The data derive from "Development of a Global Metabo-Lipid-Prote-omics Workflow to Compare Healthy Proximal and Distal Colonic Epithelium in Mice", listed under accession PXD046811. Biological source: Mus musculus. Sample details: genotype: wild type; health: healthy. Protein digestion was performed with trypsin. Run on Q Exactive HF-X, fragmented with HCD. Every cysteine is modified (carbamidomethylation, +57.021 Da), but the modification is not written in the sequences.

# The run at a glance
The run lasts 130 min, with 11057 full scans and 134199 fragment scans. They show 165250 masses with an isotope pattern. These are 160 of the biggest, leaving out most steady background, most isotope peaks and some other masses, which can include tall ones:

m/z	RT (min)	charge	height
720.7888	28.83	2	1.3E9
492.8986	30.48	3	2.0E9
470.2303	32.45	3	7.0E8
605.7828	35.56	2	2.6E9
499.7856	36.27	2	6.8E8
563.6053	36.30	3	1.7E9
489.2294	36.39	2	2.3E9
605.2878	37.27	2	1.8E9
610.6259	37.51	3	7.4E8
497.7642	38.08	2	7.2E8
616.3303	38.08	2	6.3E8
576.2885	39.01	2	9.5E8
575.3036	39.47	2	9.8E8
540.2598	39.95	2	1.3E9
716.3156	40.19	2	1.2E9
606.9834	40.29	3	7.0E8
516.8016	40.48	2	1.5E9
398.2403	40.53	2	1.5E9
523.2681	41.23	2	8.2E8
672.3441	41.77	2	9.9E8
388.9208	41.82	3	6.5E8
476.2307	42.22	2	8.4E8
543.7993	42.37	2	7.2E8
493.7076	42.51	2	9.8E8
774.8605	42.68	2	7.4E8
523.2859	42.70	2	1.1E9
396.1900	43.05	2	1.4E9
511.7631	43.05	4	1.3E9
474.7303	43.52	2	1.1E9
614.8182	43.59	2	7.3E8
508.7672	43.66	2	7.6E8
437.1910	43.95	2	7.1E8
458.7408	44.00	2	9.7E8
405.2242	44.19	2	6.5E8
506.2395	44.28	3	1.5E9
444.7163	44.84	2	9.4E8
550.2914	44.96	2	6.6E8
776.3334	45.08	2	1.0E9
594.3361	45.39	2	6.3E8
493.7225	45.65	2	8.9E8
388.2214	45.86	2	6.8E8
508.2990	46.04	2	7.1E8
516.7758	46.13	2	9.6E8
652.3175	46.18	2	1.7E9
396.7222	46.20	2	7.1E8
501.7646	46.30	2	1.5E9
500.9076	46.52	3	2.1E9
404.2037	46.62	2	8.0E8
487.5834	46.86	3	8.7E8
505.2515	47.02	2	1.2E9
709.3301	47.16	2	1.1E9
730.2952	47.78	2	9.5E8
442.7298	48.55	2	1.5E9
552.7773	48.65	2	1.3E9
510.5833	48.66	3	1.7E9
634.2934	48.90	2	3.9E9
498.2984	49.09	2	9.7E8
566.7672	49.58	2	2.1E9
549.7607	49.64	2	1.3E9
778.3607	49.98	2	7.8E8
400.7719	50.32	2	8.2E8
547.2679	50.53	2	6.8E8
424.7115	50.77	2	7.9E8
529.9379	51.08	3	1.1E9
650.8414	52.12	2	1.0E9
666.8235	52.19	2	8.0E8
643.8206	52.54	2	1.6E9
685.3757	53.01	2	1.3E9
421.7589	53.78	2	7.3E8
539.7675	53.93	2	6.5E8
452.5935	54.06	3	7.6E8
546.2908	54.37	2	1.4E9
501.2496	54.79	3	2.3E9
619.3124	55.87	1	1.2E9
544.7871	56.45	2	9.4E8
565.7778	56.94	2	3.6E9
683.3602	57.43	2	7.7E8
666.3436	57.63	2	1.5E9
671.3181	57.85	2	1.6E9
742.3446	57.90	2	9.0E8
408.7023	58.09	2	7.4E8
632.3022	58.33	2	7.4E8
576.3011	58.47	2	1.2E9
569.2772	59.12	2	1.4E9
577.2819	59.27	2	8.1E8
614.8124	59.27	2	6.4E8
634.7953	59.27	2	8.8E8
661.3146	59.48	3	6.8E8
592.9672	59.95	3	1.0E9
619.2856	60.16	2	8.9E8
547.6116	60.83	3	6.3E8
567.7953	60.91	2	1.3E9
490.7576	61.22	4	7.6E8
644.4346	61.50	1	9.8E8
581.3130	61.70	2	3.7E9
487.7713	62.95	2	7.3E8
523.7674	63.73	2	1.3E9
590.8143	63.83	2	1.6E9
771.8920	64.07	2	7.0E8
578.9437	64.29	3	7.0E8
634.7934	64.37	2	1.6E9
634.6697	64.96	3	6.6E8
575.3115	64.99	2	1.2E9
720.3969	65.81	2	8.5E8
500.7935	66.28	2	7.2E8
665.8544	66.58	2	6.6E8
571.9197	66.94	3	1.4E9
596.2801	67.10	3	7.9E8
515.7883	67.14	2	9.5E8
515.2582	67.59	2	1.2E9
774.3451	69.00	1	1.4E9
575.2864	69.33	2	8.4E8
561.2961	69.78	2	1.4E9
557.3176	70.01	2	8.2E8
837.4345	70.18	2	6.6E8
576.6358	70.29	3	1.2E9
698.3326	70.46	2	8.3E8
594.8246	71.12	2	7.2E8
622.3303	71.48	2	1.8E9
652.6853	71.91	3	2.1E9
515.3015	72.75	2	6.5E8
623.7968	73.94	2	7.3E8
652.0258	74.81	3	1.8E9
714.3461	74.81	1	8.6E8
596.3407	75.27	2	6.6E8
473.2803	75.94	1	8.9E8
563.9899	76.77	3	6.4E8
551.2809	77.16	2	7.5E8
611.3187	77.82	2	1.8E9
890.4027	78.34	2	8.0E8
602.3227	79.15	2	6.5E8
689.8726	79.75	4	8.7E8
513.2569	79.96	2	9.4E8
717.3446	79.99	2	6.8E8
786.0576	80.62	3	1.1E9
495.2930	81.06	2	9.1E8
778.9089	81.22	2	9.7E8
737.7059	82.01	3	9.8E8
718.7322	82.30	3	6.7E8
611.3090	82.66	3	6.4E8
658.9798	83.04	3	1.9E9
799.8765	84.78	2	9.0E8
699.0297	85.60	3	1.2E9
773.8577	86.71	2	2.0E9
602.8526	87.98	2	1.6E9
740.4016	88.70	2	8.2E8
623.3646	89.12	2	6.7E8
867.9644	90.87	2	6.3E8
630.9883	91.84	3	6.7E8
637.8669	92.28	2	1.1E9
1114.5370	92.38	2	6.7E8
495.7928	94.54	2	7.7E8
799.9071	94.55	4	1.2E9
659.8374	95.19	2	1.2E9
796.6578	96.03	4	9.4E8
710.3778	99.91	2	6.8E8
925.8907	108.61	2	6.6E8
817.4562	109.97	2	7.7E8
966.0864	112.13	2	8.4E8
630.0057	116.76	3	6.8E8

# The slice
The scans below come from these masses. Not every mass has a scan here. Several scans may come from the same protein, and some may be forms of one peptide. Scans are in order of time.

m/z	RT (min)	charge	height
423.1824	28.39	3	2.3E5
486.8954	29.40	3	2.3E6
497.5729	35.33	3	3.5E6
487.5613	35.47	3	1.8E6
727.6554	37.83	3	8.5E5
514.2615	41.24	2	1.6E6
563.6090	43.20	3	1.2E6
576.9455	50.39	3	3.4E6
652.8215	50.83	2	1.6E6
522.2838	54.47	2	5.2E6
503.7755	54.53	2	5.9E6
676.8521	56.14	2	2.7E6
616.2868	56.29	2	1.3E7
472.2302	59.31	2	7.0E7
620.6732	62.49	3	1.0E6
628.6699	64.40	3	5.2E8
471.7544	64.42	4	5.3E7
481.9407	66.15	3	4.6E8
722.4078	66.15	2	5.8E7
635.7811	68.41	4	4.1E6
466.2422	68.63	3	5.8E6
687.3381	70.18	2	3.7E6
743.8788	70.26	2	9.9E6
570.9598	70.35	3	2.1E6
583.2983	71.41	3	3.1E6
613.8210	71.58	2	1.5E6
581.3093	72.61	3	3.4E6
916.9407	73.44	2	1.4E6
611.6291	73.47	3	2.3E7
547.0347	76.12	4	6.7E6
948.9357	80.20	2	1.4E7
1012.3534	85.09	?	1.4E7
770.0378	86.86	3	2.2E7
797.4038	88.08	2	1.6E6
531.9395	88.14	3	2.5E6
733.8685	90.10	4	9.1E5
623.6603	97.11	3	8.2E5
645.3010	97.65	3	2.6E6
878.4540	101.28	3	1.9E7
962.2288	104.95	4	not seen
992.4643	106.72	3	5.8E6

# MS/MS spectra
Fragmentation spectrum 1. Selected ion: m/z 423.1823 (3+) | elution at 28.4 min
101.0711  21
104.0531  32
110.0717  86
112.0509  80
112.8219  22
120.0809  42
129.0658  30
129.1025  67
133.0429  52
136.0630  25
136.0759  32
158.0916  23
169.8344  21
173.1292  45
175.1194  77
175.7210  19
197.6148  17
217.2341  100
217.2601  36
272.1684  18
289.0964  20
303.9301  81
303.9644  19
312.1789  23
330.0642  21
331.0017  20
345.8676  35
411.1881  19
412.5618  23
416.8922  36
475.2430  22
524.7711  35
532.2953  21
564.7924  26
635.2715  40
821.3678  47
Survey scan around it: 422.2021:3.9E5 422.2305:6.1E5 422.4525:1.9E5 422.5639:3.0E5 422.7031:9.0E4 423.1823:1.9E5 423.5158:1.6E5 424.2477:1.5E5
First choice: AGCSASVCYHR (confidence 99%)
From: Adenine nucleotide translocase lysine N-methyltransferase (Antkmt, Q501J2)
Identified fragments: 101.07 -> a_2+, 110.07 -> Imm-H, 129.07 -> b_2+, 133.04 -> Imm-C(cam), 136.08 -> Imm-Y, 158.09 -> y_1-NH3+, 175.12 -> y_1+, 289.10 -> b_3+, 312.18 -> y_2+, 411.19 -> y_6++, 475.24 -> y_3+, 635.27 -> y_4+, 821.37 -> y_6+

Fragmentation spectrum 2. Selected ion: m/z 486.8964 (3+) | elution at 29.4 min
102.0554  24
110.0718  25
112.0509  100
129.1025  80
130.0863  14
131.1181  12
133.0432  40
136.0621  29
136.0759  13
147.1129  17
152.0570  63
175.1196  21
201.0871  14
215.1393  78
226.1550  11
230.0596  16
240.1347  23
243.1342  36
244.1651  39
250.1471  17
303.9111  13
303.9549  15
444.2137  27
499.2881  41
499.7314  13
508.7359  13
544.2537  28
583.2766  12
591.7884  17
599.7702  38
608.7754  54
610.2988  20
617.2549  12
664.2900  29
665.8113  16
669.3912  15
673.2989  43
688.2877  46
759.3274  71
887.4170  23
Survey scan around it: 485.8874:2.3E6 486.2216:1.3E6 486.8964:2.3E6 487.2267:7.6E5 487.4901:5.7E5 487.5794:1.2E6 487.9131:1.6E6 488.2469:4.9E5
First choice: LEEAEKAAD[Dehydrated]ESER (confidence 30%); or LEEAEKAADES[Dehydrated]ER (confidence 20%); or LEEAEKAADE[Dehydrated]SER (confidence 20%); or LEEAEKAADESE[Dehydrated]R (confidence 20%)
Localization is not certain.
From: Tropomyosin alpha-1 chain (Tpm1, P58771) (or a close relative)
Identified fragments for the first candidate: 102.06 -> Imm-E, 175.12 -> y_1+, 201.09 -> internal EA, 215.14 -> a_2+, 243.13 -> b_2+, 444.21 -> y_8++, 499.73 -> y_9-H2O++, 508.74 -> y_9++, 544.25 -> y_10++, 599.77 -> y_11-H2O++, 608.78 -> y_11++, 617.25 -> y_5+, 664.29 -> y_12-H2O++, 673.30 -> y_12++, 688.29 -> y_6+, 759.33 -> y_7+, 887.42 -> y_8+

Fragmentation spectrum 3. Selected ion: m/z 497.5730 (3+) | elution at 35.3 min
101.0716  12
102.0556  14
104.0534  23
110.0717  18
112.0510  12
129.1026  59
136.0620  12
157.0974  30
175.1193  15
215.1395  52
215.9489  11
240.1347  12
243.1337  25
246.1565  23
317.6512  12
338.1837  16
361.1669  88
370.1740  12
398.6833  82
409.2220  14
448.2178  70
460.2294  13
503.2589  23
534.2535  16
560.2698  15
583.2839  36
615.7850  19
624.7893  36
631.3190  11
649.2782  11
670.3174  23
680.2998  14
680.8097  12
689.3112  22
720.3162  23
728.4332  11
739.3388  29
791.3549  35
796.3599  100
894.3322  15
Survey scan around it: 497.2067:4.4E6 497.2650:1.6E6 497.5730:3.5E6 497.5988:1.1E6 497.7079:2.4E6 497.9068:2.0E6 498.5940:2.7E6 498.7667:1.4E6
First choice: LEEAEKAADESE[Methyl]R (confidence 45%); or LEEAEKAADE[Methyl]SER (confidence 45%)
Localization is not certain.
From: Tropomyosin alpha-1 chain (Tpm1, P58771) (or a close relative)
Identified fragments for the first candidate: 102.06 -> Imm-E, 175.12 -> y_1+, 215.14 -> a_2+, 243.13 -> b_2+, 460.23 -> y_8++, 534.25 -> y_4+, 560.27 -> y_10++, 615.79 -> y_11-H2O++, 624.79 -> y_11++, 649.28 -> y_5+, 680.30 -> y_12-H2O++, 689.31 -> y_12++, 720.32 -> y_6+, 791.35 -> y_7+

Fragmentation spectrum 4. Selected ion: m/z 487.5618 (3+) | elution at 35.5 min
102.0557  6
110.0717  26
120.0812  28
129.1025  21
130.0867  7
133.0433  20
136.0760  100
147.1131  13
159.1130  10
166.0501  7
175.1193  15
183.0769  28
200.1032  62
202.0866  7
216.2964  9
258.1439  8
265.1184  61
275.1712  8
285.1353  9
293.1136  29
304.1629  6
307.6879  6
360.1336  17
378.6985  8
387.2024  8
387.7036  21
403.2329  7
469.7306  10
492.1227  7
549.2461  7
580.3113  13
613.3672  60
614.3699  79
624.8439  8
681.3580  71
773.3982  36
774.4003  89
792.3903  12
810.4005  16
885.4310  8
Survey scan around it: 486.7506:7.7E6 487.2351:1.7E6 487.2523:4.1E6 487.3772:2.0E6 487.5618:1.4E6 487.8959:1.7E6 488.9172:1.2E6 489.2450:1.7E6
First choice: HFYTFTNEHHK (confidence 90%)
From: Exosome complex exonuclease RRP44 (Dis3, Q9CSH3)
Identified fragments: 102.06 -> Imm-E, 110.07 -> Imm-H, 120.08 -> Imm-F, 129.10 -> y_1-H2O+, 130.09 -> y_1-NH3+, 136.08 -> Imm-Y, 147.11 -> y_1+, 285.14 -> b_2+, 549.25 -> b_4+
Apparently also in the isolation window: AQCPIVER, charge 2, m/z 486.75; its peaks: 175.12 -> y_1+, 200.10 -> b_2+, 304.16 -> y_2+, 360.13 -> b_3+, 403.23 -> y_3+, 613.37 -> y_5+, 773.40 -> y_6+

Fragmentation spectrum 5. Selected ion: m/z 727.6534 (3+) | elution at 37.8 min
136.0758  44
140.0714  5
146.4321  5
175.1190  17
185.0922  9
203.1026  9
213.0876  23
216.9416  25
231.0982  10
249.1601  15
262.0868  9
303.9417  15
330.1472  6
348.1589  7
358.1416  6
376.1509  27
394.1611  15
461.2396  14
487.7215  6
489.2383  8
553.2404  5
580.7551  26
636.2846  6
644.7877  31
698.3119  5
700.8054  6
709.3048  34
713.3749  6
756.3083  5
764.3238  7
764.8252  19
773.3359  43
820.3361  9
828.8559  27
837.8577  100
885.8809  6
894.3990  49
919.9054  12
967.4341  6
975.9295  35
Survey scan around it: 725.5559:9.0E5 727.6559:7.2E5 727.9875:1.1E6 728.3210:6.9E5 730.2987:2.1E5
First choice: ETYIEQEQGENANDRNDR (confidence 99%)
From: Exosome complex exonuclease RRP44 (Dis3, Q9CSH3)
Identified fragments: 136.08 -> Imm-Y, 175.12 -> y_1+, 203.10 -> a_2+, 213.09 -> b_2-H2O+, 231.10 -> b_2+, 376.15 -> b_3-H2O+, 394.16 -> b_3+, 487.72 -> y_8++, 489.24 -> b_4-H2O+, 580.76 -> y_10++, 636.28 -> b_5+, 644.79 -> y_11++, 709.30 -> y_12++, 764.32 -> y_13-H2O++, 764.83 -> y_13-NH3++, 773.34 -> y_13++, 828.86 -> y_14-H2O++, 837.86 -> y_14++, 885.88 -> y_15-NH3++, 894.40 -> y_15++, 975.93 -> y_16++

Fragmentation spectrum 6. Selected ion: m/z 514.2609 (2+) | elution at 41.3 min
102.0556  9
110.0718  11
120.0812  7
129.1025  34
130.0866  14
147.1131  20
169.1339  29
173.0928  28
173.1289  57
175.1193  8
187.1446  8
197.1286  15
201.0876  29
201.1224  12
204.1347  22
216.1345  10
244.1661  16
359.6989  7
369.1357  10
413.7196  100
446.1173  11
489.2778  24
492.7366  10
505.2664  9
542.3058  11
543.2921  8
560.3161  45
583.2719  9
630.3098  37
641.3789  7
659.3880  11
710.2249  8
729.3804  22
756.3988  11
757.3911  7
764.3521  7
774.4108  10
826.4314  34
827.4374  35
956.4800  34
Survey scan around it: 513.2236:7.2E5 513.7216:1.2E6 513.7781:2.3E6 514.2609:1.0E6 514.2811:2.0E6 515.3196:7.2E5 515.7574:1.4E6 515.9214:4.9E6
First choice: AEAD[Dehydrated]VASLNR (confidence 80%)
From: Tropomyosin alpha-1 chain (Tpm1, P58771) (or a close relative), if the peptide is right
Identified fragments: 102.06 -> Imm-E, 173.09 -> a_2+, 175.12 -> y_1+, 201.09 -> b_2+, 489.28 -> y_4+, 542.31 -> y_5-H2O+, 543.29 -> y_5-NH3+, 560.32 -> y_5+, 641.38 -> y_6-H2O+, 659.39 -> y_6+, 756.40 -> y_7+, 827.44 -> y_8+, 956.48 -> y_9+

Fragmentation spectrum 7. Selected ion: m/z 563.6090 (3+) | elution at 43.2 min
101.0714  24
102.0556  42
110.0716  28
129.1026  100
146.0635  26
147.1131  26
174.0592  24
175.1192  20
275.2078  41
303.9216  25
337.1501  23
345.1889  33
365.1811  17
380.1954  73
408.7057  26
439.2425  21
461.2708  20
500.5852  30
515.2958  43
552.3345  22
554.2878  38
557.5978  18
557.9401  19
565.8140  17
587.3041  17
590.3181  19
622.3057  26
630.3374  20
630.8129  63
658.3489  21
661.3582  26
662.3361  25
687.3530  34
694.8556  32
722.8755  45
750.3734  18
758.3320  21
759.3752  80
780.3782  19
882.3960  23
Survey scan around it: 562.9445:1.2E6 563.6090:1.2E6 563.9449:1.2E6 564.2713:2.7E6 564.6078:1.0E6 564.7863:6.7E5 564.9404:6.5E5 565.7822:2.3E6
First choice: EN[Deamidated]AIDRAEQAEADKK (confidence 50%); or EN[Deamidated]ALDRAEQAEADKK (confidence 50%)
These differ only by I and L, which have the same mass.
From: Tropomyosin alpha-1 chain (Tpm1, P58771) (or a close relative)
Identified fragments for the first candidate: 101.07 -> Imm-Q, 102.06 -> a_1+, 129.10 -> y_1-H2O+, 147.11 -> y_1+, 275.21 -> y_2+, 461.27 -> y_4+, 557.60 -> prec-H2O+++, 557.94 -> prec-NH3+++, 590.32 -> y_5+, 622.31 -> y_11-NH3++, 630.81 -> y_11++, 661.36 -> y_6+, 687.35 -> y_12++, 722.88 -> y_13++, 780.38 -> y_14++, 882.40 -> b_8-H2O+

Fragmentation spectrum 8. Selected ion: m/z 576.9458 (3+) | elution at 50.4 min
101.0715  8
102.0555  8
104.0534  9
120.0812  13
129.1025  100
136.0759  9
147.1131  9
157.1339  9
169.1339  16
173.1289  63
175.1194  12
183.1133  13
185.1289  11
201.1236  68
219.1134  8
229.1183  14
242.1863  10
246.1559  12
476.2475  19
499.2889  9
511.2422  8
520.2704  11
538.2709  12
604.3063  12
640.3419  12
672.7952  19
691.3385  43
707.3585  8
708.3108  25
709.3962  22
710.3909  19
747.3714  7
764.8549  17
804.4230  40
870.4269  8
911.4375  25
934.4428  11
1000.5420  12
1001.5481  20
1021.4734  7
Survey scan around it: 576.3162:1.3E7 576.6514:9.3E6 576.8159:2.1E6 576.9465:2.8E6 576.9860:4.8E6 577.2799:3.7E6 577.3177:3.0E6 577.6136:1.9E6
First choice: SLIASEEEYSTKEDK (confidence 90%)
From: a variant or close relative of Tropomyosin alpha-1 chain (Tpm1, P58771)
Identified fragments: 102.06 -> Imm-E, 129.10 -> y_1-H2O+, 136.08 -> Imm-Y, 147.11 -> y_1+, 173.13 -> a_2+, 183.11 -> b_2-H2O+, 201.12 -> b_2+, 672.80 -> y_11++, 707.36 -> y_6+, 708.31 -> y_12++, 764.85 -> y_13++, 870.43 -> y_7+

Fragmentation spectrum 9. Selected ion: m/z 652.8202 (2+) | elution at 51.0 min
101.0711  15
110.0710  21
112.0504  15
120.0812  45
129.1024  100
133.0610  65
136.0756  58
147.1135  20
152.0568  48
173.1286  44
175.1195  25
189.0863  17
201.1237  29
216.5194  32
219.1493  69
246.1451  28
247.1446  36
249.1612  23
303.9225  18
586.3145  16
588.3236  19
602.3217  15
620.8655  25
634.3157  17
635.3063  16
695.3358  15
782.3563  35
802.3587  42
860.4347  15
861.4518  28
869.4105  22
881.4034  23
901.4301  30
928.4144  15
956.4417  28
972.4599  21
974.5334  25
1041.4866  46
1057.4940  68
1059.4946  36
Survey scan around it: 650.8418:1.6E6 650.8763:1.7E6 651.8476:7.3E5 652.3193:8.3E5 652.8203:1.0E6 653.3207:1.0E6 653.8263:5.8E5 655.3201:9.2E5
First choice: KATDAEADVASLN (confidence 90%)
From: Tropomyosin alpha-1 chain (Tpm1, P58771) (or a close relative)
Identified fragments: 133.06 -> y_1+, 246.15 -> y_2+, 802.36 -> b_8+, 901.43 -> b_9+, 972.46 -> b_10+, 1041.49 -> b_11-H2O+, 1059.49 -> b_11+

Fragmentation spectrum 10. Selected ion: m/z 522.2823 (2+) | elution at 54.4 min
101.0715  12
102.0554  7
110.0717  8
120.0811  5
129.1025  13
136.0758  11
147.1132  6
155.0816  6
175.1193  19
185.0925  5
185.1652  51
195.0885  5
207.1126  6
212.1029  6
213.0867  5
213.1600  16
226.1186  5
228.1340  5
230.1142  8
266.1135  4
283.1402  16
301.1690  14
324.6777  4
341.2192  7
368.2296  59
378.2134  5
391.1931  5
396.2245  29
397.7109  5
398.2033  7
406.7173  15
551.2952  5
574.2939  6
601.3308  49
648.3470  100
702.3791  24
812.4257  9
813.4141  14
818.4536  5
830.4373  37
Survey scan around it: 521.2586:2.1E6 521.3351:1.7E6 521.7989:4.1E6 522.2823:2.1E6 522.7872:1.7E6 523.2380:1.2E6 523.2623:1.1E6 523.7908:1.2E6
First choice: KN[Ammonia-loss]GIPFQTR (confidence 40%)
From: Glutathione S-transferase theta-2 (Gstt2, Q61133), if the peptide is right
Identified fragments: 101.07 -> Imm-Q, 120.08 -> Imm-F, 175.12 -> y_1+, 226.12 -> b_2+, 266.11 -> b_3-NH3+, 283.14 -> b_3+, 324.68 -> y_5++, 368.23 -> a_4+, 378.21 -> b_4-H2O+, 396.22 -> b_4+, 551.30 -> y_4+, 648.35 -> y_5+, 818.45 -> y_7+

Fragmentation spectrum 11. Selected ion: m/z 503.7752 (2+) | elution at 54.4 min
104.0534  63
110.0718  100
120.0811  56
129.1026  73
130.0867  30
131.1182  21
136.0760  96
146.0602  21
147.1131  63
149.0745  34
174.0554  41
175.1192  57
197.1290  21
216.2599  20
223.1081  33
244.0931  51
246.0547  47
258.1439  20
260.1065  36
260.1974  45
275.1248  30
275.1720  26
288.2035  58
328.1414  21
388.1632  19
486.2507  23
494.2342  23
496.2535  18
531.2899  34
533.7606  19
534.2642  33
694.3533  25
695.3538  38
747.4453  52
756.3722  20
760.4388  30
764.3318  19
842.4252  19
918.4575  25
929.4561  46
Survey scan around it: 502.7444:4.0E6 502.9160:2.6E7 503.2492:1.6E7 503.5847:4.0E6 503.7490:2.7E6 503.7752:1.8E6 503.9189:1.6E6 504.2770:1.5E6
First choice: MQMLKLDK (confidence 90%)
From: Tropomyosin alpha-1 chain (Tpm1, P58771) (or a close relative)
Identified fragments: 104.05 -> Imm-M, 129.10 -> y_1-H2O+, 130.09 -> y_1-NH3+, 147.11 -> y_1+, 260.11 -> b_2+, 747.45 -> y_6+, 842.43 -> b_7-H2O+

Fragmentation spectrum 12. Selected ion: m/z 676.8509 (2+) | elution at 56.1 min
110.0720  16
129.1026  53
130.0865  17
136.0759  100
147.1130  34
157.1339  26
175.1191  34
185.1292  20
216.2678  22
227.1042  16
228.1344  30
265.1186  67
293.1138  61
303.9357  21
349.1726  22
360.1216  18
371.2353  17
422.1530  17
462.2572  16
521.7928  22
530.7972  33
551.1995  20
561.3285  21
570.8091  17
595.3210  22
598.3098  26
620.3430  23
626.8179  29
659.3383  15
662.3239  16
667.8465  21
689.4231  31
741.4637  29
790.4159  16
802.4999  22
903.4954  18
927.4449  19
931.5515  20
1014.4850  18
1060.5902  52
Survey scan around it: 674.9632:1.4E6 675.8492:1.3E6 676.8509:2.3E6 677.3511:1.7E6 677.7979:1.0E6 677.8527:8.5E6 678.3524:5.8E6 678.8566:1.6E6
First choice: YEEEIKVLSDK (confidence 99%)
From: Tropomyosin alpha-1 chain (Tpm1, P58771)
Identified fragments: 129.10 -> y_1-H2O+, 130.09 -> y_1-NH3+, 136.08 -> Imm-Y, 147.11 -> y_1+, 265.12 -> a_2+, 293.11 -> b_2+, 349.17 -> y_3+, 422.15 -> b_3+, 462.26 -> y_4+, 521.79 -> y_9-H2O++, 530.80 -> y_9++, 551.20 -> b_4+, 561.33 -> y_5+, 595.32 -> y_10++, 667.85 -> prec-H2O++, 689.42 -> y_6+, 802.50 -> y_7+, 931.55 -> y_8+, 1060.59 -> y_9+

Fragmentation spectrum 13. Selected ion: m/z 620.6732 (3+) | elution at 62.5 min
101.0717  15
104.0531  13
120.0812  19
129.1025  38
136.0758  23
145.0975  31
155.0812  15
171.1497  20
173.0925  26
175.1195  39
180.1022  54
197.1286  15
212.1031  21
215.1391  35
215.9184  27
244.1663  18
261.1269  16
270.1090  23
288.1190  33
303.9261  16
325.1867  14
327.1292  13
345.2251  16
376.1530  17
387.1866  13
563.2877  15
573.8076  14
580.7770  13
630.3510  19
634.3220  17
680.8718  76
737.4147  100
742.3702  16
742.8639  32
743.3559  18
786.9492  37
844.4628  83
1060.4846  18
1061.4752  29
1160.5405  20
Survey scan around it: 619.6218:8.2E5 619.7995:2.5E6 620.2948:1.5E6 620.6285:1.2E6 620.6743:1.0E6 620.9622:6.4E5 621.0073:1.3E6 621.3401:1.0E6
First choice: ATDVLTITTDRCPLKR (confidence 90%)
From: Small ribosomal subunit protein mS35 (Mrps35, Q8BJZ4)
Identified fragments: 145.10 -> a_2+, 155.08 -> b_2-H2O+, 173.09 -> b_2+, 175.12 -> y_1+, 197.13 -> internal LT-H2O, 215.14 -> internal LT, 270.11 -> b_3-H2O+, 288.12 -> b_3+, 387.19 -> b_4+, 573.81 -> y_9++, 630.35 -> y_10++, 680.87 -> y_11++, 737.41 -> y_12++, 786.95 -> y_13++, 844.46 -> y_14++

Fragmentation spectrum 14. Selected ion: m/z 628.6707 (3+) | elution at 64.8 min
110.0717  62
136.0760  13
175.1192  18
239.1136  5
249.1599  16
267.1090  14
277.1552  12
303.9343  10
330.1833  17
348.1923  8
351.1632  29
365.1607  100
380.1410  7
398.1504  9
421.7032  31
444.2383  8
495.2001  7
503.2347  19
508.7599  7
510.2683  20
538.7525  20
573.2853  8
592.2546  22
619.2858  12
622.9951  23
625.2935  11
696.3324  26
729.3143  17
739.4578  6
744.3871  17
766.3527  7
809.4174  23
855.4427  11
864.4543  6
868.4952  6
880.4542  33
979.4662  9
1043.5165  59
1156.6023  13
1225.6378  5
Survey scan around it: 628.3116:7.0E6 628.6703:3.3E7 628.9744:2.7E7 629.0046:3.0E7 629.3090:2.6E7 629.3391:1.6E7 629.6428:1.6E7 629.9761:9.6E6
First choice: RIQLVEEELDRAQER (confidence 90%)
From: Tropomyosin alpha-1 chain (Tpm1, P58771) (or a close relative)
Identified fragments: 175.12 -> y_1+, 330.18 -> y_5++, 444.24 -> y_7++, 508.76 -> y_8++, 573.29 -> y_9++, 623.00 -> prec-NH3+++, 739.46 -> b_6+, 855.44 -> b_14++, 864.45 -> y_14++, 868.50 -> b_7+, 1225.64 -> b_10+
Apparently also in the isolation window: HEMPPHIYAIADTAYR, charge 3, m/z 628.98; its peaks: 267.11 -> b_2+, 398.15 -> b_3+, 495.20 -> b_4+, 510.27 -> y_4+, 592.25 -> b_5+, 625.29 -> y_5+, 696.33 -> y_6+, 729.31 -> b_6+, 809.42 -> y_7+, 880.45 -> y_8+, 1043.52 -> y_9+, 1156.60 -> y_10+

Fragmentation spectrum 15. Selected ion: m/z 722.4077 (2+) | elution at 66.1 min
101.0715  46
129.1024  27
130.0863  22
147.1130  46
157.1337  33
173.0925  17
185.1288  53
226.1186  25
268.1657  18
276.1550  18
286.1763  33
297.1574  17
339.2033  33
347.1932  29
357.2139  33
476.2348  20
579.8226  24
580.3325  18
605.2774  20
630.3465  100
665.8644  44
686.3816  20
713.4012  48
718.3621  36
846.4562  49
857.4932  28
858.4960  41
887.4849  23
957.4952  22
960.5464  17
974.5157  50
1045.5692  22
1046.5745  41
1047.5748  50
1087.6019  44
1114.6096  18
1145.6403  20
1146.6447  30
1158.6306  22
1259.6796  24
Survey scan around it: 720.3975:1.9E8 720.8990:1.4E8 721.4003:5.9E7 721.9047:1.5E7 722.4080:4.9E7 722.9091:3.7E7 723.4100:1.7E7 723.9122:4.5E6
First choice: LATALQKLEEAEK (confidence 99%)
From: Tropomyosin alpha-1 chain (Tpm1, P58771) (or a close relative)
Identified fragments: 101.07 -> Imm-Q, 129.10 -> y_1-H2O+, 130.09 -> y_1-NH3+, 147.11 -> y_1+, 157.13 -> a_2+, 173.09 -> internal AT, 185.13 -> b_2+, 268.17 -> b_3-H2O+, 276.16 -> y_2+, 286.18 -> b_3+, 339.20 -> b_4-H2O+, 347.19 -> y_3+, 357.21 -> b_4+, 476.23 -> y_4+, 579.82 -> y_10++, 605.28 -> y_5+, 630.35 -> y_11++, 665.86 -> y_12++, 713.40 -> prec-H2O++, 718.36 -> y_6+, 846.46 -> y_7+, 957.50 -> y_8-NH3+, 974.52 -> y_8+, 1087.60 -> y_9+, 1158.63 -> y_10+, 1259.68 -> y_11+

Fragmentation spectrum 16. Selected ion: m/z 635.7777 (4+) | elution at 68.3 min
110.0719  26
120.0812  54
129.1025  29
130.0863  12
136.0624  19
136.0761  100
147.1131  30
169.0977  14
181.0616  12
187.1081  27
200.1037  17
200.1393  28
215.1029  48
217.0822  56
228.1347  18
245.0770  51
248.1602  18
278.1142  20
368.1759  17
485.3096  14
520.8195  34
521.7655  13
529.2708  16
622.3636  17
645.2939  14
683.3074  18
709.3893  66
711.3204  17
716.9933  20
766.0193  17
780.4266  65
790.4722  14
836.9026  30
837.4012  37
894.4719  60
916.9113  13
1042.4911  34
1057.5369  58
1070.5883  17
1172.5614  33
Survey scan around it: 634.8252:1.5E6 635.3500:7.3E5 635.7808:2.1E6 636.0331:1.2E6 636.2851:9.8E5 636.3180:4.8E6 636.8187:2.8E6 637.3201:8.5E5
First choice: DEFTNTCPADREIEHAYSDAAK (confidence 90%)
From: Chloride intracellular channel protein 6 (Clic6, Q8BHB9)
Identified fragments: 110.07 -> Imm-H, 120.08 -> Imm-F, 129.10 -> y_1-H2O+, 130.09 -> y_1-NH3+, 136.08 -> Imm-Y, 147.11 -> y_1+, 200.14 -> y_2-H2O+, 217.08 -> a_2+, 245.08 -> b_2+, 645.29 -> y_17+++, 683.31 -> y_18+++, 716.99 -> y_19+++, 766.02 -> y_20+++, 836.90 -> y_15++, 837.40 -> y_15++ isotope, 916.91 -> y_16++

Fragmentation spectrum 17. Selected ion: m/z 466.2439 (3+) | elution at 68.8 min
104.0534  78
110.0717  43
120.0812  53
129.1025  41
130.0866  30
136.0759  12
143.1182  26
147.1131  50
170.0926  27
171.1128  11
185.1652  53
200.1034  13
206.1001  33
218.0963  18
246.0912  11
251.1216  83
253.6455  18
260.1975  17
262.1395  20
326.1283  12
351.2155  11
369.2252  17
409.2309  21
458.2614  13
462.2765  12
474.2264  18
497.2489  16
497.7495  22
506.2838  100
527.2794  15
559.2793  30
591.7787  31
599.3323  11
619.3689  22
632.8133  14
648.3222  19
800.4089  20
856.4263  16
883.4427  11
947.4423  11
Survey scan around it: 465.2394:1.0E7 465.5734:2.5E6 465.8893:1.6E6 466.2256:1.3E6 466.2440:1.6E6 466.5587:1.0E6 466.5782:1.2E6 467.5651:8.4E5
First choice: NMAQFSVLPPRH (confidence 90%)
From: S-methyl-5'-thioadenosine phosphorylase (Mtap, Q9CQ65)
Identified fragments: 104.05 -> Imm-M, 110.07 -> Imm-H, 120.08 -> Imm-F, 218.10 -> a_2+, 246.09 -> b_2+, 253.65 -> y_4++, 351.22 -> internal PPR, 409.23 -> y_3+, 506.28 -> y_4+, 619.37 -> y_5+
Apparently also in the isolation window: MFGLM[Oxidation]NSHAMLK, charge 3, m/z 465.89; its peaks: 147.11 -> y_1+, 260.20 -> y_2+, 462.28 -> y_4+, 599.33 -> y_5+, 800.41 -> y_7+, 947.44 -> y_8+

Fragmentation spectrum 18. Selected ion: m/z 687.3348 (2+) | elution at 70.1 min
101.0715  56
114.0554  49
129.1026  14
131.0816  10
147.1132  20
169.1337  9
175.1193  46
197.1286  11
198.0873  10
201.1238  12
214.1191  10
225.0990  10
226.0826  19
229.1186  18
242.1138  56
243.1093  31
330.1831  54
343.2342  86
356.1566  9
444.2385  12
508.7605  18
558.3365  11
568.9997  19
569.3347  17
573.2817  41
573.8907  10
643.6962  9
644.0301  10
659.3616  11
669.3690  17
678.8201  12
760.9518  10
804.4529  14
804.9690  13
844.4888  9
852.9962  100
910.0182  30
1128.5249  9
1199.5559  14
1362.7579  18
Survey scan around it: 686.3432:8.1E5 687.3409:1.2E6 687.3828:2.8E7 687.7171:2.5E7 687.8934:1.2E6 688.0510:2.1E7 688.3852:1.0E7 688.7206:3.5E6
Compared with scan 14, this peptide measures about 510.34 Da lighter. The peaks in common include scan 14's y_1+, y_5++, y_7++, y_8++ and y_9++. Moved by the same mass: that scan's b_6+ to 229.12 (b_2+ here).
First choice: VEEELDRAQER (confidence 99%)
From: Tropomyosin alpha-1 chain (Tpm1, P58771) (or a close relative)
Identified fragments: 101.07 -> Imm-Q, 175.12 -> y_1+, 201.12 -> a_2+, 229.12 -> b_2+, 330.18 -> y_5++, 444.24 -> y_7++, 508.76 -> y_8++, 573.28 -> y_9++, 659.36 -> y_5+, 678.82 -> prec-NH3++, 1128.52 -> y_9-NH3+, 1199.56 -> b_10+

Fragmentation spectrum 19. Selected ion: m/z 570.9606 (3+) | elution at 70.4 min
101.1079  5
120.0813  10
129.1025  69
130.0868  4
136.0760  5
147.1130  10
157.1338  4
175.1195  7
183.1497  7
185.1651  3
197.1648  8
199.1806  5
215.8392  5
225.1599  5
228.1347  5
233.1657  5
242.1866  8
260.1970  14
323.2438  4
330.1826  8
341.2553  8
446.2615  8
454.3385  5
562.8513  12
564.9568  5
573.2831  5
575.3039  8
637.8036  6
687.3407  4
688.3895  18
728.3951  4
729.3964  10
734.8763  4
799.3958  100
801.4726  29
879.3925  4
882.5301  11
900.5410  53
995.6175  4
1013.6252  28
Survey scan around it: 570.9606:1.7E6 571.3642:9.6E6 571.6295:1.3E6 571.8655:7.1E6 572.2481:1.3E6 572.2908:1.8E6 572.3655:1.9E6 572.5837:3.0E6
First choice: IQ[Ammonia-loss]LVEEELDRAQER (confidence 40%)
From: Tropomyosin alpha-1 chain (Tpm1, P58771) (or a close relative), if the peptide is right
Identified fragments: 175.12 -> y_1+, 330.18 -> y_5++, 564.96 -> prec-H2O+++, 573.28 -> y_9++, 637.80 -> y_10++, 687.34 -> y_11++, 734.88 -> y_12-H2O++, 799.40 -> y_13++

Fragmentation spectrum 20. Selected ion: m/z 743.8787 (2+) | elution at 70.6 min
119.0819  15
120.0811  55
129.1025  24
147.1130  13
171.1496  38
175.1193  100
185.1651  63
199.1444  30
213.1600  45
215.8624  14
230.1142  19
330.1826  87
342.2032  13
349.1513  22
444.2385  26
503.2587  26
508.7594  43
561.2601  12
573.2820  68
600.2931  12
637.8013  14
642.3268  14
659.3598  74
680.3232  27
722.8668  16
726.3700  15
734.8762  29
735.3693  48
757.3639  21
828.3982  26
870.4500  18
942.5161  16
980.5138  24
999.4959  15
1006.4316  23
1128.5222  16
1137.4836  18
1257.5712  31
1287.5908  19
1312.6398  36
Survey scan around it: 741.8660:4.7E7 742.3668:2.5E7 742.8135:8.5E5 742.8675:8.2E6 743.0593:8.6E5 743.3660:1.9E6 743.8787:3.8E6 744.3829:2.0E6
Compared with scan 18, this peptide measures about 113.09 Da heavier. Recurring here: scan 18's y_1+, y_5+, y_7++, y_8++ and y_9++. Shifted by that mass: scan 18's b_2+ to 342.20 (b_3+ here), b_10+ to 1312.64 (b_11+ here).
First choice: LVEEELDRAQER (confidence 99%)
From: Tropomyosin alpha-1 chain (Tpm1, P58771) (or a close relative)
Identified fragments: 175.12 -> y_1+, 185.17 -> a_2+, 213.16 -> b_2+, 342.20 -> b_3+, 444.24 -> y_7++, 503.26 -> y_4+, 508.76 -> y_8++, 573.28 -> y_9++, 600.29 -> b_5+, 637.80 -> y_10++, 642.33 -> y_5-NH3+, 659.36 -> y_5+, 734.88 -> prec-H2O++, 735.37 -> prec-NH3++, 757.36 -> y_6-NH3+, 828.40 -> b_7+, 870.45 -> y_7-NH3+, 999.50 -> y_8-NH3+, 1128.52 -> y_9-NH3+, 1257.57 -> y_10-NH3+, 1312.64 -> b_11+

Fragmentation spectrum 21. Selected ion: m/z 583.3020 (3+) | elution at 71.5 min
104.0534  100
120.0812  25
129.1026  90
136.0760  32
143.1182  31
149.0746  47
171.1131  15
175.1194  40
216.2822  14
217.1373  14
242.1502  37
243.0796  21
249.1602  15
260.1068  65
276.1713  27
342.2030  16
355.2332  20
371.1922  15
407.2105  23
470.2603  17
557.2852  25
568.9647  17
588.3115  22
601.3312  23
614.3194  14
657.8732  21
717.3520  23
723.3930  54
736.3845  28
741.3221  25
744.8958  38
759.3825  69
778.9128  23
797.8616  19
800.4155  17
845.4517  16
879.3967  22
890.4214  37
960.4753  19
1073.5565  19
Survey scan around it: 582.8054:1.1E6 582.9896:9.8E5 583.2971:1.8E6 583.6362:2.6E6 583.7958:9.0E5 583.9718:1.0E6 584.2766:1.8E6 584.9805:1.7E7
First choice: unidentified

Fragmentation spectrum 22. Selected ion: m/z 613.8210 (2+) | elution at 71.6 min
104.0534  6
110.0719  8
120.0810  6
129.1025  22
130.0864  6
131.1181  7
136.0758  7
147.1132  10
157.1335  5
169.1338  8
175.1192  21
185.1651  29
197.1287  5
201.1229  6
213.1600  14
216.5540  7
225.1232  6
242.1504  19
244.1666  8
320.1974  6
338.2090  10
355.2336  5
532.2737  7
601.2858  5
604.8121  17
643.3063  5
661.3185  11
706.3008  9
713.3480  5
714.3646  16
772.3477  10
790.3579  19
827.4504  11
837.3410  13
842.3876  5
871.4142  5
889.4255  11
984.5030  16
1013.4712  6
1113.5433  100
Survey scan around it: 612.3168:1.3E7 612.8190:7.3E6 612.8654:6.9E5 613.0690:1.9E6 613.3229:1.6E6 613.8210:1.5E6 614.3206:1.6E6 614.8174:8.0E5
First choice: IQ[Ammonia-loss]LVEEELDR (confidence 40%)
From: Tropomyosin alpha-1 chain (Tpm1, P58771) (or a close relative), if the peptide is right
Identified fragments: 175.12 -> y_1+, 185.17 -> internal LV-CO, 197.13 -> a_2+, 213.16 -> internal LV, 225.12 -> b_2+, 320.20 -> b_3-H2O+, 338.21 -> b_3+, 532.27 -> y_4+, 604.81 -> prec-H2O++, 643.31 -> y_5-H2O+, 661.32 -> y_5+, 772.35 -> y_6-H2O+, 790.36 -> y_6+, 871.41 -> y_7-H2O+, 889.43 -> y_7+, 984.50 -> y_8-H2O+, 1113.54 -> y_9+

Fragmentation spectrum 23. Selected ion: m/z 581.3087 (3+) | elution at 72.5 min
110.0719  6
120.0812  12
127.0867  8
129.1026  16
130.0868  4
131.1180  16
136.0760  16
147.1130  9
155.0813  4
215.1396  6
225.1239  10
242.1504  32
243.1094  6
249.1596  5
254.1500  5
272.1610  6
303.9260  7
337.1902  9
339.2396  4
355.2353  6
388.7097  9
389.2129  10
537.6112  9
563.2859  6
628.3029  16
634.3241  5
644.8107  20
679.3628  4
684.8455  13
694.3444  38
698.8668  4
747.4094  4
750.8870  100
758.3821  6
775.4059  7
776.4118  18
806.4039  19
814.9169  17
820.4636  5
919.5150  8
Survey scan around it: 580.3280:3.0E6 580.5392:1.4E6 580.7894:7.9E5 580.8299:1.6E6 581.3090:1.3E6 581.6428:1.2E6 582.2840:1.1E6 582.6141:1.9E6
First choice: IQLVEEELDR[Methyl]AQER (confidence 25%); or IQLVEEELDRAQE[Methyl]R (confidence 10%)
Localization is not certain.
From: Tropomyosin alpha-1 chain (Tpm1, P58771) (or a close relative), if the peptide is right
Identified fragments for the first candidate: 225.12 -> b_2-NH3+, 242.15 -> b_2+, 337.19 -> y_5++, 355.24 -> b_3+, 644.81 -> y_10++, 694.34 -> y_11++, 750.89 -> y_12++, 806.40 -> y_13-NH3++, 814.92 -> y_13++

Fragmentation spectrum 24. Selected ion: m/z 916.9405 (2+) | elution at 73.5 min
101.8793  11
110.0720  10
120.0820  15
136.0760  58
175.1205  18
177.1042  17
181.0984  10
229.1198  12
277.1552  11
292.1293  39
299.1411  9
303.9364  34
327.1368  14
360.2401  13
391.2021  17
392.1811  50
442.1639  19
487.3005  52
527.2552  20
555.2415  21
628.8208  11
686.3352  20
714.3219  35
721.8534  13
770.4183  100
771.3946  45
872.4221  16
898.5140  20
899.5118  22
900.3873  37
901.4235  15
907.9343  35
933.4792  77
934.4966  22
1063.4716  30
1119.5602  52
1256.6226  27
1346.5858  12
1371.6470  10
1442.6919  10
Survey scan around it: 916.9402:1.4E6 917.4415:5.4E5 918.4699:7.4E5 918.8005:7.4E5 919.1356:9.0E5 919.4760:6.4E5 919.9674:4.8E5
First choice: YQVADHWYPADLQAR (confidence 99%)
From: Glutathione S-transferase theta-2 (Gstt2, Q61133)
Identified fragments: 110.07 -> Imm-H, 136.08 -> Imm-Y, 175.12 -> y_1+, 229.12 -> internal DL, 292.13 -> b_2+, 391.20 -> b_3+, 487.30 -> y_4+, 628.82 -> y_10++, 686.34 -> y_11++, 714.32 -> b_6+, 721.85 -> y_12++, 770.42 -> y_7+, 900.39 -> b_7+, 907.93 -> prec-H2O++, 933.48 -> y_8+, 1063.47 -> b_8+, 1119.56 -> y_9+, 1256.62 -> y_10+, 1346.59 -> b_11+, 1371.65 -> y_11+, 1442.69 -> y_12+

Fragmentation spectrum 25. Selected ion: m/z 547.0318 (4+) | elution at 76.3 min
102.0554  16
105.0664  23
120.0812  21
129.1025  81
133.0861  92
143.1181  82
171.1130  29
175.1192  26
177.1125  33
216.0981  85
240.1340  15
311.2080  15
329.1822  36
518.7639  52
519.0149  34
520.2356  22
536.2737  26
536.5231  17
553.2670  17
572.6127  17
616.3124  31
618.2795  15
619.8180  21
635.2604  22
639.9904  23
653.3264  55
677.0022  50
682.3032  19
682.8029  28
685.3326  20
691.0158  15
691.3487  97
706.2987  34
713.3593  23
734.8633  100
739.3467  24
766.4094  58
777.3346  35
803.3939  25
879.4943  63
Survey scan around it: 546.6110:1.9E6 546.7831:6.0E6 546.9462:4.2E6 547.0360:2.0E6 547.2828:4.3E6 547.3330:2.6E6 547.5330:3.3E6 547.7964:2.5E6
First choice: LATALQ[Ammonia-loss]KLEEAEKAADESER (confidence 35%)
From: Tropomyosin alpha-1 chain (Tpm1, P58771) (or a close relative), if the peptide is right
Identified fragments: 102.06 -> Imm-E, 175.12 -> y_1+, 520.24 -> y_4+, 553.27 -> y_10++, 572.61 -> y_15+++, 635.26 -> y_5+, 682.30 -> y_12++, 682.80 -> y_12++ isotope, 691.35 -> y_19+++, 706.30 -> y_6+, 777.33 -> y_7+

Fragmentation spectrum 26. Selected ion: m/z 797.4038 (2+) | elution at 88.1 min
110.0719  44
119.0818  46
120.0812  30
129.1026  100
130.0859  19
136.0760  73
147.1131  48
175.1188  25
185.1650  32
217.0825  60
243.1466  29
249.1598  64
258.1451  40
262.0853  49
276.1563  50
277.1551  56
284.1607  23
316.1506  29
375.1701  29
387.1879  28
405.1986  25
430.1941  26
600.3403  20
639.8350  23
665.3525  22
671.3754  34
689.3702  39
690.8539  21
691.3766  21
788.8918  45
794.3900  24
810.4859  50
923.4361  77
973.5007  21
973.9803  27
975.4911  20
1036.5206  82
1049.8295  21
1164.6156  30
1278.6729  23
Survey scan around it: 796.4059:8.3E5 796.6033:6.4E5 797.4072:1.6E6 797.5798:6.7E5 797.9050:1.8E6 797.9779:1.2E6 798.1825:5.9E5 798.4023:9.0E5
First choice: TDVNKIEEFLEEK (confidence 99%)
From: Chloride intracellular channel protein 6 (Clic6, Q8BHB9)
Identified fragments: 120.08 -> Imm-F, 129.10 -> y_1-H2O+, 130.09 -> y_1-NH3+, 147.11 -> y_1+, 217.08 -> b_2+, 243.15 -> internal NK, 258.15 -> y_2-H2O+, 276.16 -> y_2+, 316.15 -> b_3+, 387.19 -> y_3-H2O+, 405.20 -> y_3+, 430.19 -> b_4+, 639.84 -> y_10++, 665.35 -> y_5+, 671.38 -> b_6+, 689.37 -> y_11++, 788.89 -> prec-NH3++, 794.39 -> y_6+, 923.44 -> y_7+, 1036.52 -> y_8+, 1164.62 -> y_9+

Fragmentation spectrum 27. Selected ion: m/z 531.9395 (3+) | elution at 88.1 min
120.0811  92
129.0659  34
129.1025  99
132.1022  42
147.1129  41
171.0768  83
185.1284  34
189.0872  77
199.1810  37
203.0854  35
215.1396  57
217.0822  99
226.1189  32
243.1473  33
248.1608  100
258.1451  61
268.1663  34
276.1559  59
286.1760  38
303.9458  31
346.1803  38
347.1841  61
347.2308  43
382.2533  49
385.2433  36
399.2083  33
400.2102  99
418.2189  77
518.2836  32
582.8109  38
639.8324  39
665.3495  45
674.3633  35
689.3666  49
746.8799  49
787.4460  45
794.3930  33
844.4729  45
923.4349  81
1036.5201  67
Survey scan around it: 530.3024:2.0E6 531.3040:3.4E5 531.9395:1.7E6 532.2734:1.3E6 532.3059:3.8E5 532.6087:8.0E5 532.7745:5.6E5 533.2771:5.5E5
Same neutral mass as scan 26, at another charge and at about the same time. Recurring here: scan 26's y_1+, y_2+, y_5+, y_6+, y_7+, y_8+, y_10++ and y_11++.
First choice: TDVNKIEEFLEEK (confidence 99%)
From: Chloride intracellular channel protein 6 (Clic6, Q8BHB9)
Identified fragments: 120.08 -> Imm-F, 129.10 -> y_1-H2O+, 147.11 -> y_1+, 189.09 -> a_2+, 217.08 -> b_2+, 243.15 -> internal NK, 258.15 -> y_2-H2O+, 276.16 -> y_2+, 518.28 -> y_4+, 582.81 -> y_9++, 639.83 -> y_10++, 665.35 -> y_5+, 689.37 -> y_11++, 746.88 -> y_12++, 794.39 -> y_6+, 923.43 -> y_7+, 1036.52 -> y_8+

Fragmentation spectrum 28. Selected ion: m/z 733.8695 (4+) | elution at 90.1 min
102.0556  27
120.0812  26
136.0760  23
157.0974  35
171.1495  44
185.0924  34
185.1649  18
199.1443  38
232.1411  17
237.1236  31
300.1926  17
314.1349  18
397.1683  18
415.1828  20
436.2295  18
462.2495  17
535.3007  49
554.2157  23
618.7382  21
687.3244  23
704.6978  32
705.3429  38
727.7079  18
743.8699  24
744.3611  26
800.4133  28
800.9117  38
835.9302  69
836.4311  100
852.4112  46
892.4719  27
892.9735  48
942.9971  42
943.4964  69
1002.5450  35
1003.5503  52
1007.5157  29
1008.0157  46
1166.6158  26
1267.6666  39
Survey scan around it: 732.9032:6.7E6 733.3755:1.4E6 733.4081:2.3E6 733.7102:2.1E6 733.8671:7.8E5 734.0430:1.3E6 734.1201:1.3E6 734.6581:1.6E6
First choice: ANHLVPEAPTVLTHPLTYEEEEMVGR (confidence 60%)
From: Zinc finger and BTB domain-containing protein 7B (Zbtb7b, Q64321), if the peptide is right
Identified fragments: 102.06 -> Imm-E, 136.08 -> Imm-Y, 232.14 -> y_2+, 436.23 -> b_4+, 462.25 -> y_4+, 535.30 -> b_5+, 744.36 -> b_7-NH3+

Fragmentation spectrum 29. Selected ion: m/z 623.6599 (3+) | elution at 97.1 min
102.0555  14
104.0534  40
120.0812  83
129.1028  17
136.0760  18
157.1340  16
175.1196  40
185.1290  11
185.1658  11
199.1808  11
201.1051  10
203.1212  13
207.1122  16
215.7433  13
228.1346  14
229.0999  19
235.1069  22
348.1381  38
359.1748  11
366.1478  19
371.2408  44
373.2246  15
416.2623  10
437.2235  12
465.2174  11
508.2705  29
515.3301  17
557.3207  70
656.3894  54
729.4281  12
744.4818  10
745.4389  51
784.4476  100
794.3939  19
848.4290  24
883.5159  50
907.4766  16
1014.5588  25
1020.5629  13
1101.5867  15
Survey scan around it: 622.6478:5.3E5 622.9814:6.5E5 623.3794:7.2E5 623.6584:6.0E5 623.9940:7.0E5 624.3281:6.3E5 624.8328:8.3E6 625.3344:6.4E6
First choice: LRVDYSGGFEPFNVLR (confidence 60%)
From: Double-strand break repair protein MRE11 (Mre11, Q61216), if the peptide is right
Identified fragments: 102.06 -> Imm-E, 120.08 -> Imm-F, 136.08 -> Imm-Y, 175.12 -> y_1+, 359.17 -> b_6-NH3++, 373.22 -> y_6++, 745.44 -> y_6+, 848.43 -> b_8+
Apparently also in the isolation window: LIPHAVLPPTVDVVALGR, charge 3, m/z 623.05; its peaks: 416.26 -> y_4+, 515.33 -> y_5+, 729.43 -> y_7+, 744.48 -> b_7+

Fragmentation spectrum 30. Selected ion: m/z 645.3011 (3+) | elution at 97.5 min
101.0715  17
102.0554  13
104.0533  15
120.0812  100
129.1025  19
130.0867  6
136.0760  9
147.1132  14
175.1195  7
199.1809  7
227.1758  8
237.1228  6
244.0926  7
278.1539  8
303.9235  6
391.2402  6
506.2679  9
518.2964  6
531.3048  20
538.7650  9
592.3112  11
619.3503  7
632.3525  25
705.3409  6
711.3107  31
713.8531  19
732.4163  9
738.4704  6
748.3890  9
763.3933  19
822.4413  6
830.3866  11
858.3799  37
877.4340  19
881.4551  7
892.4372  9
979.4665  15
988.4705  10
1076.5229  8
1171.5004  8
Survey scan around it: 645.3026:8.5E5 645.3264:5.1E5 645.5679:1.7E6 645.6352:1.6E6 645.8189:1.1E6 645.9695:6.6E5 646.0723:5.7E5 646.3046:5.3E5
First choice: YRDFEFPSEMTGIWR (confidence 99%)
From: Chloride intracellular channel protein 6 (Clic6, Q8BHB9)
Identified fragments: 102.06 -> Imm-E, 104.05 -> Imm-M, 120.08 -> Imm-F, 136.08 -> Imm-Y, 175.12 -> y_1+, 531.30 -> y_4+, 538.77 -> y_9++, 632.35 -> y_5+, 711.31 -> b_5+, 763.39 -> y_6+, 830.39 -> a_6+, 858.38 -> b_6+, 892.44 -> y_7+, 979.47 -> y_8+, 1076.52 -> y_9+, 1171.50 -> b_9+
Apparently also in the isolation window: KFVHLLDQSDQDFQEELDLMK, charge 4, m/z 645.32; its peaks: 147.11 -> y_1+, 278.15 -> y_2+, 391.24 -> y_3+, 506.27 -> y_4+, 619.35 -> y_5+, 738.47 -> b_6+, 748.39 -> y_6+, 877.43 -> y_7+

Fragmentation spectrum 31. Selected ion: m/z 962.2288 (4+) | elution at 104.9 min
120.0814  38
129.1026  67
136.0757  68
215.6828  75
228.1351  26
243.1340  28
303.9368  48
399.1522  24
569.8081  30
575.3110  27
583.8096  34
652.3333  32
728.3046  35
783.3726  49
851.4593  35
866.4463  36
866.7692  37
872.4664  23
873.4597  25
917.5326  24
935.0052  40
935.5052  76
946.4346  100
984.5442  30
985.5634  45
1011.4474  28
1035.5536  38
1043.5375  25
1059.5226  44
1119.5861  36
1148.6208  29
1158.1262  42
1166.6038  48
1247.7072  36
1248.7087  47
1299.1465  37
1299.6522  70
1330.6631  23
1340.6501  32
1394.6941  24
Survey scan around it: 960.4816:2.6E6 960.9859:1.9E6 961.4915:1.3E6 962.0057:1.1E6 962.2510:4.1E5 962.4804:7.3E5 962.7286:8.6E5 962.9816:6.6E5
First choice: KYLKPSGNMFPTIGDVHLAPFTDEQLYMEQFTK (confidence 60%)
From: Histone-arginine methyltransferase CARM1 (Carm1, Q9WVG6), if the peptide is right
Identified fragments: 120.08 -> Imm-F, 129.10 -> y_1-H2O+, 136.08 -> Imm-Y, 583.81 -> b_10++, 652.33 -> y_5+, 783.37 -> y_6+, 866.45 -> b_16-NH3++, 946.43 -> y_7+, 1035.55 -> b_19++, 1059.52 -> y_8+, 1148.62 -> b_21-H2O++, 1166.60 -> b_10+, 1340.65 -> y_23++

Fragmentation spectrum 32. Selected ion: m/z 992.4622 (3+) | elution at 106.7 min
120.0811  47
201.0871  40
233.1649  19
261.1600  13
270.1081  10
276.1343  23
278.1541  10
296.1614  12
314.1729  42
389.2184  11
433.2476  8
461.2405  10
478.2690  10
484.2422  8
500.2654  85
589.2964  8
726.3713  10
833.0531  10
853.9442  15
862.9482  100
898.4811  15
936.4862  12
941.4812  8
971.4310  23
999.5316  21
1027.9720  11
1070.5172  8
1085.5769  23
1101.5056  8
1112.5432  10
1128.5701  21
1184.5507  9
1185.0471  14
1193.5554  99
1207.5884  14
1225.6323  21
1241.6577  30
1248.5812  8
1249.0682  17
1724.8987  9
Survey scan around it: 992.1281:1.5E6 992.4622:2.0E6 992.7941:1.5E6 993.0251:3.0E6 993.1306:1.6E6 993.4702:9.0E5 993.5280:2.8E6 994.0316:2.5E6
First choice: ISMKM[Oxidation]WKLSSGMSRPPAN[Deamidated]AETFSCNK (confidence 20%); or ISM[Oxidation]KMWKLSSGMSRPPAN[Deamidated]AETFSCNK (confidence 20%); or ISMKM[Oxidation]WKLSSGMSRPPANAETFSCN[Deamidated]K (confidence 5%)
Localization is not certain.
From: Structural maintenance of chromosomes flexible hinge domain-containing protein 1 (Smchd1, Q6P5D8), if the peptide is right
Identified fragments for the first candidate: 120.08 -> Imm-F, 261.16 -> y_2+, 461.24 -> b_7++, 971.43 -> y_18++, 1027.97 -> y_19++

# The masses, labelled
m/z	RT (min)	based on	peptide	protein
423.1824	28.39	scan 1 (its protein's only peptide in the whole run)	AGCSASVCYHR	Antkmt (rests on one peptide)
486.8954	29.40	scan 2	LEEAEKAAD[Dehydrated]ESER (site uncertain)	Tpm1 (or a close relative)
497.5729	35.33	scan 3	LEEAEKAADESE[Methyl]R (site uncertain)	Tpm1 (or a close relative)
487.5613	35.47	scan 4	HFYTFTNEHHK	Dis3
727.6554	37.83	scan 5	ETYIEQEQGENANDRNDR	Dis3
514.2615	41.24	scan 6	AEAD[Dehydrated]VASLNR (uncertain)	Tpm1 (or a close relative), if the peptide is right
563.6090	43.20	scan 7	EN[Deamidated]AIDRAEQAEADKK (I or L uncertain)	Tpm1 (or a close relative)
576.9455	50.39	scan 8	SLIASEEEYSTKEDK	a variant or close relative of Tpm1
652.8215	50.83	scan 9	KATDAEADVASLN	Tpm1 (or a close relative)
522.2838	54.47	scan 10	KN[Ammonia-loss]GIPFQTR (only a guess)	Gstt2, if the peptide is right
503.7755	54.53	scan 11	MQMLKLDK	Tpm1 (or a close relative)
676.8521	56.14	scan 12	YEEEIKVLSDK	Tpm1
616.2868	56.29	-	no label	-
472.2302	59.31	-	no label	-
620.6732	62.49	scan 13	ATDVLTITTDRCPLKR	Mrps35
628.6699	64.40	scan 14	RIQLVEEELDRAQER	Tpm1 (or a close relative)
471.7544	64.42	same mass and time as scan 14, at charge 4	RIQLVEEELDRAQER	Tpm1 (or a close relative)
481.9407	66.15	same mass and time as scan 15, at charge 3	LATALQKLEEAEK	Tpm1 (or a close relative)
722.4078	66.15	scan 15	LATALQKLEEAEK	Tpm1 (or a close relative)
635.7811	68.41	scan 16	DEFTNTCPADREIEHAYSDAAK	Clic6
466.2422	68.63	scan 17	NMAQFSVLPPRH	Mtap
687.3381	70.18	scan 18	VEEELDRAQER	Tpm1 (or a close relative)
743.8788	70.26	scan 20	LVEEELDRAQER	Tpm1 (or a close relative)
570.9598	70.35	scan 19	IQ[Ammonia-loss]LVEEELDRAQER (only a guess)	Tpm1 (or a close relative), if the peptide is right
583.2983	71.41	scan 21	no label	-
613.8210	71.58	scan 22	IQ[Ammonia-loss]LVEEELDR (only a guess)	Tpm1 (or a close relative), if the peptide is right
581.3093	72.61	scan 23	IQLVEEELDR[Methyl]AQER (only a guess)	Tpm1 (or a close relative), if the peptide is right
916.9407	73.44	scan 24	YQVADHWYPADLQAR	Gstt2
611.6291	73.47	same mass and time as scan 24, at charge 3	YQVADHWYPADLQAR	Gstt2
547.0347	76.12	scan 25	LATALQ[Ammonia-loss]KLEEAEKAADESER (only a guess)	Tpm1 (or a close relative), if the peptide is right
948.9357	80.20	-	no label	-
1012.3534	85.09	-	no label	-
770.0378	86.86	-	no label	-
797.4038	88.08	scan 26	TDVNKIEEFLEEK	Clic6
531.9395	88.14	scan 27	TDVNKIEEFLEEK	Clic6
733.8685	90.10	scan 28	ANHLVPEAPTVLTHPLTYEEEEMVGR (uncertain)	Zbtb7b, if the peptide is right
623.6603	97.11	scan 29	LRVDYSGGFEPFNVLR (uncertain)	Mre11, if the peptide is right
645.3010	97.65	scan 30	YRDFEFPSEMTGIWR	Clic6
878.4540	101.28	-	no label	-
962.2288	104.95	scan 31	KYLKPSGNMFPTIGDVHLAPFTDEQLYMEQFTK (uncertain)	Carm1, if the peptide is right
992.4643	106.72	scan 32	ISMKM[Oxidation]WKLSSGMSRPPAN[Deamidated]AETFSCNK (only a guess)	Smchd1, if the peptide is right

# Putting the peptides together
- Scans 2, 3, 7, 8, 9, 11, 12, 14, 15, 18 and 20: 10 peptides of Tropomyosin alpha-1 chain (Tpm1, P58771) or of its close relatives. Scans 6, 19, 22, 23 and 25 may belong here too.
- Scans 4 and 5: 2 peptides of Exosome complex exonuclease RRP44 (Dis3, Q9CSH3). These scans cover residues 119-147 of its 958 residues.
- Scans 16, 26, 27 and 30: 3 peptides of Chloride intracellular channel protein 6 (Clic6, Q8BHB9). These scans cover residues 430-442, 549-563 and 572-593 of its 596 residues.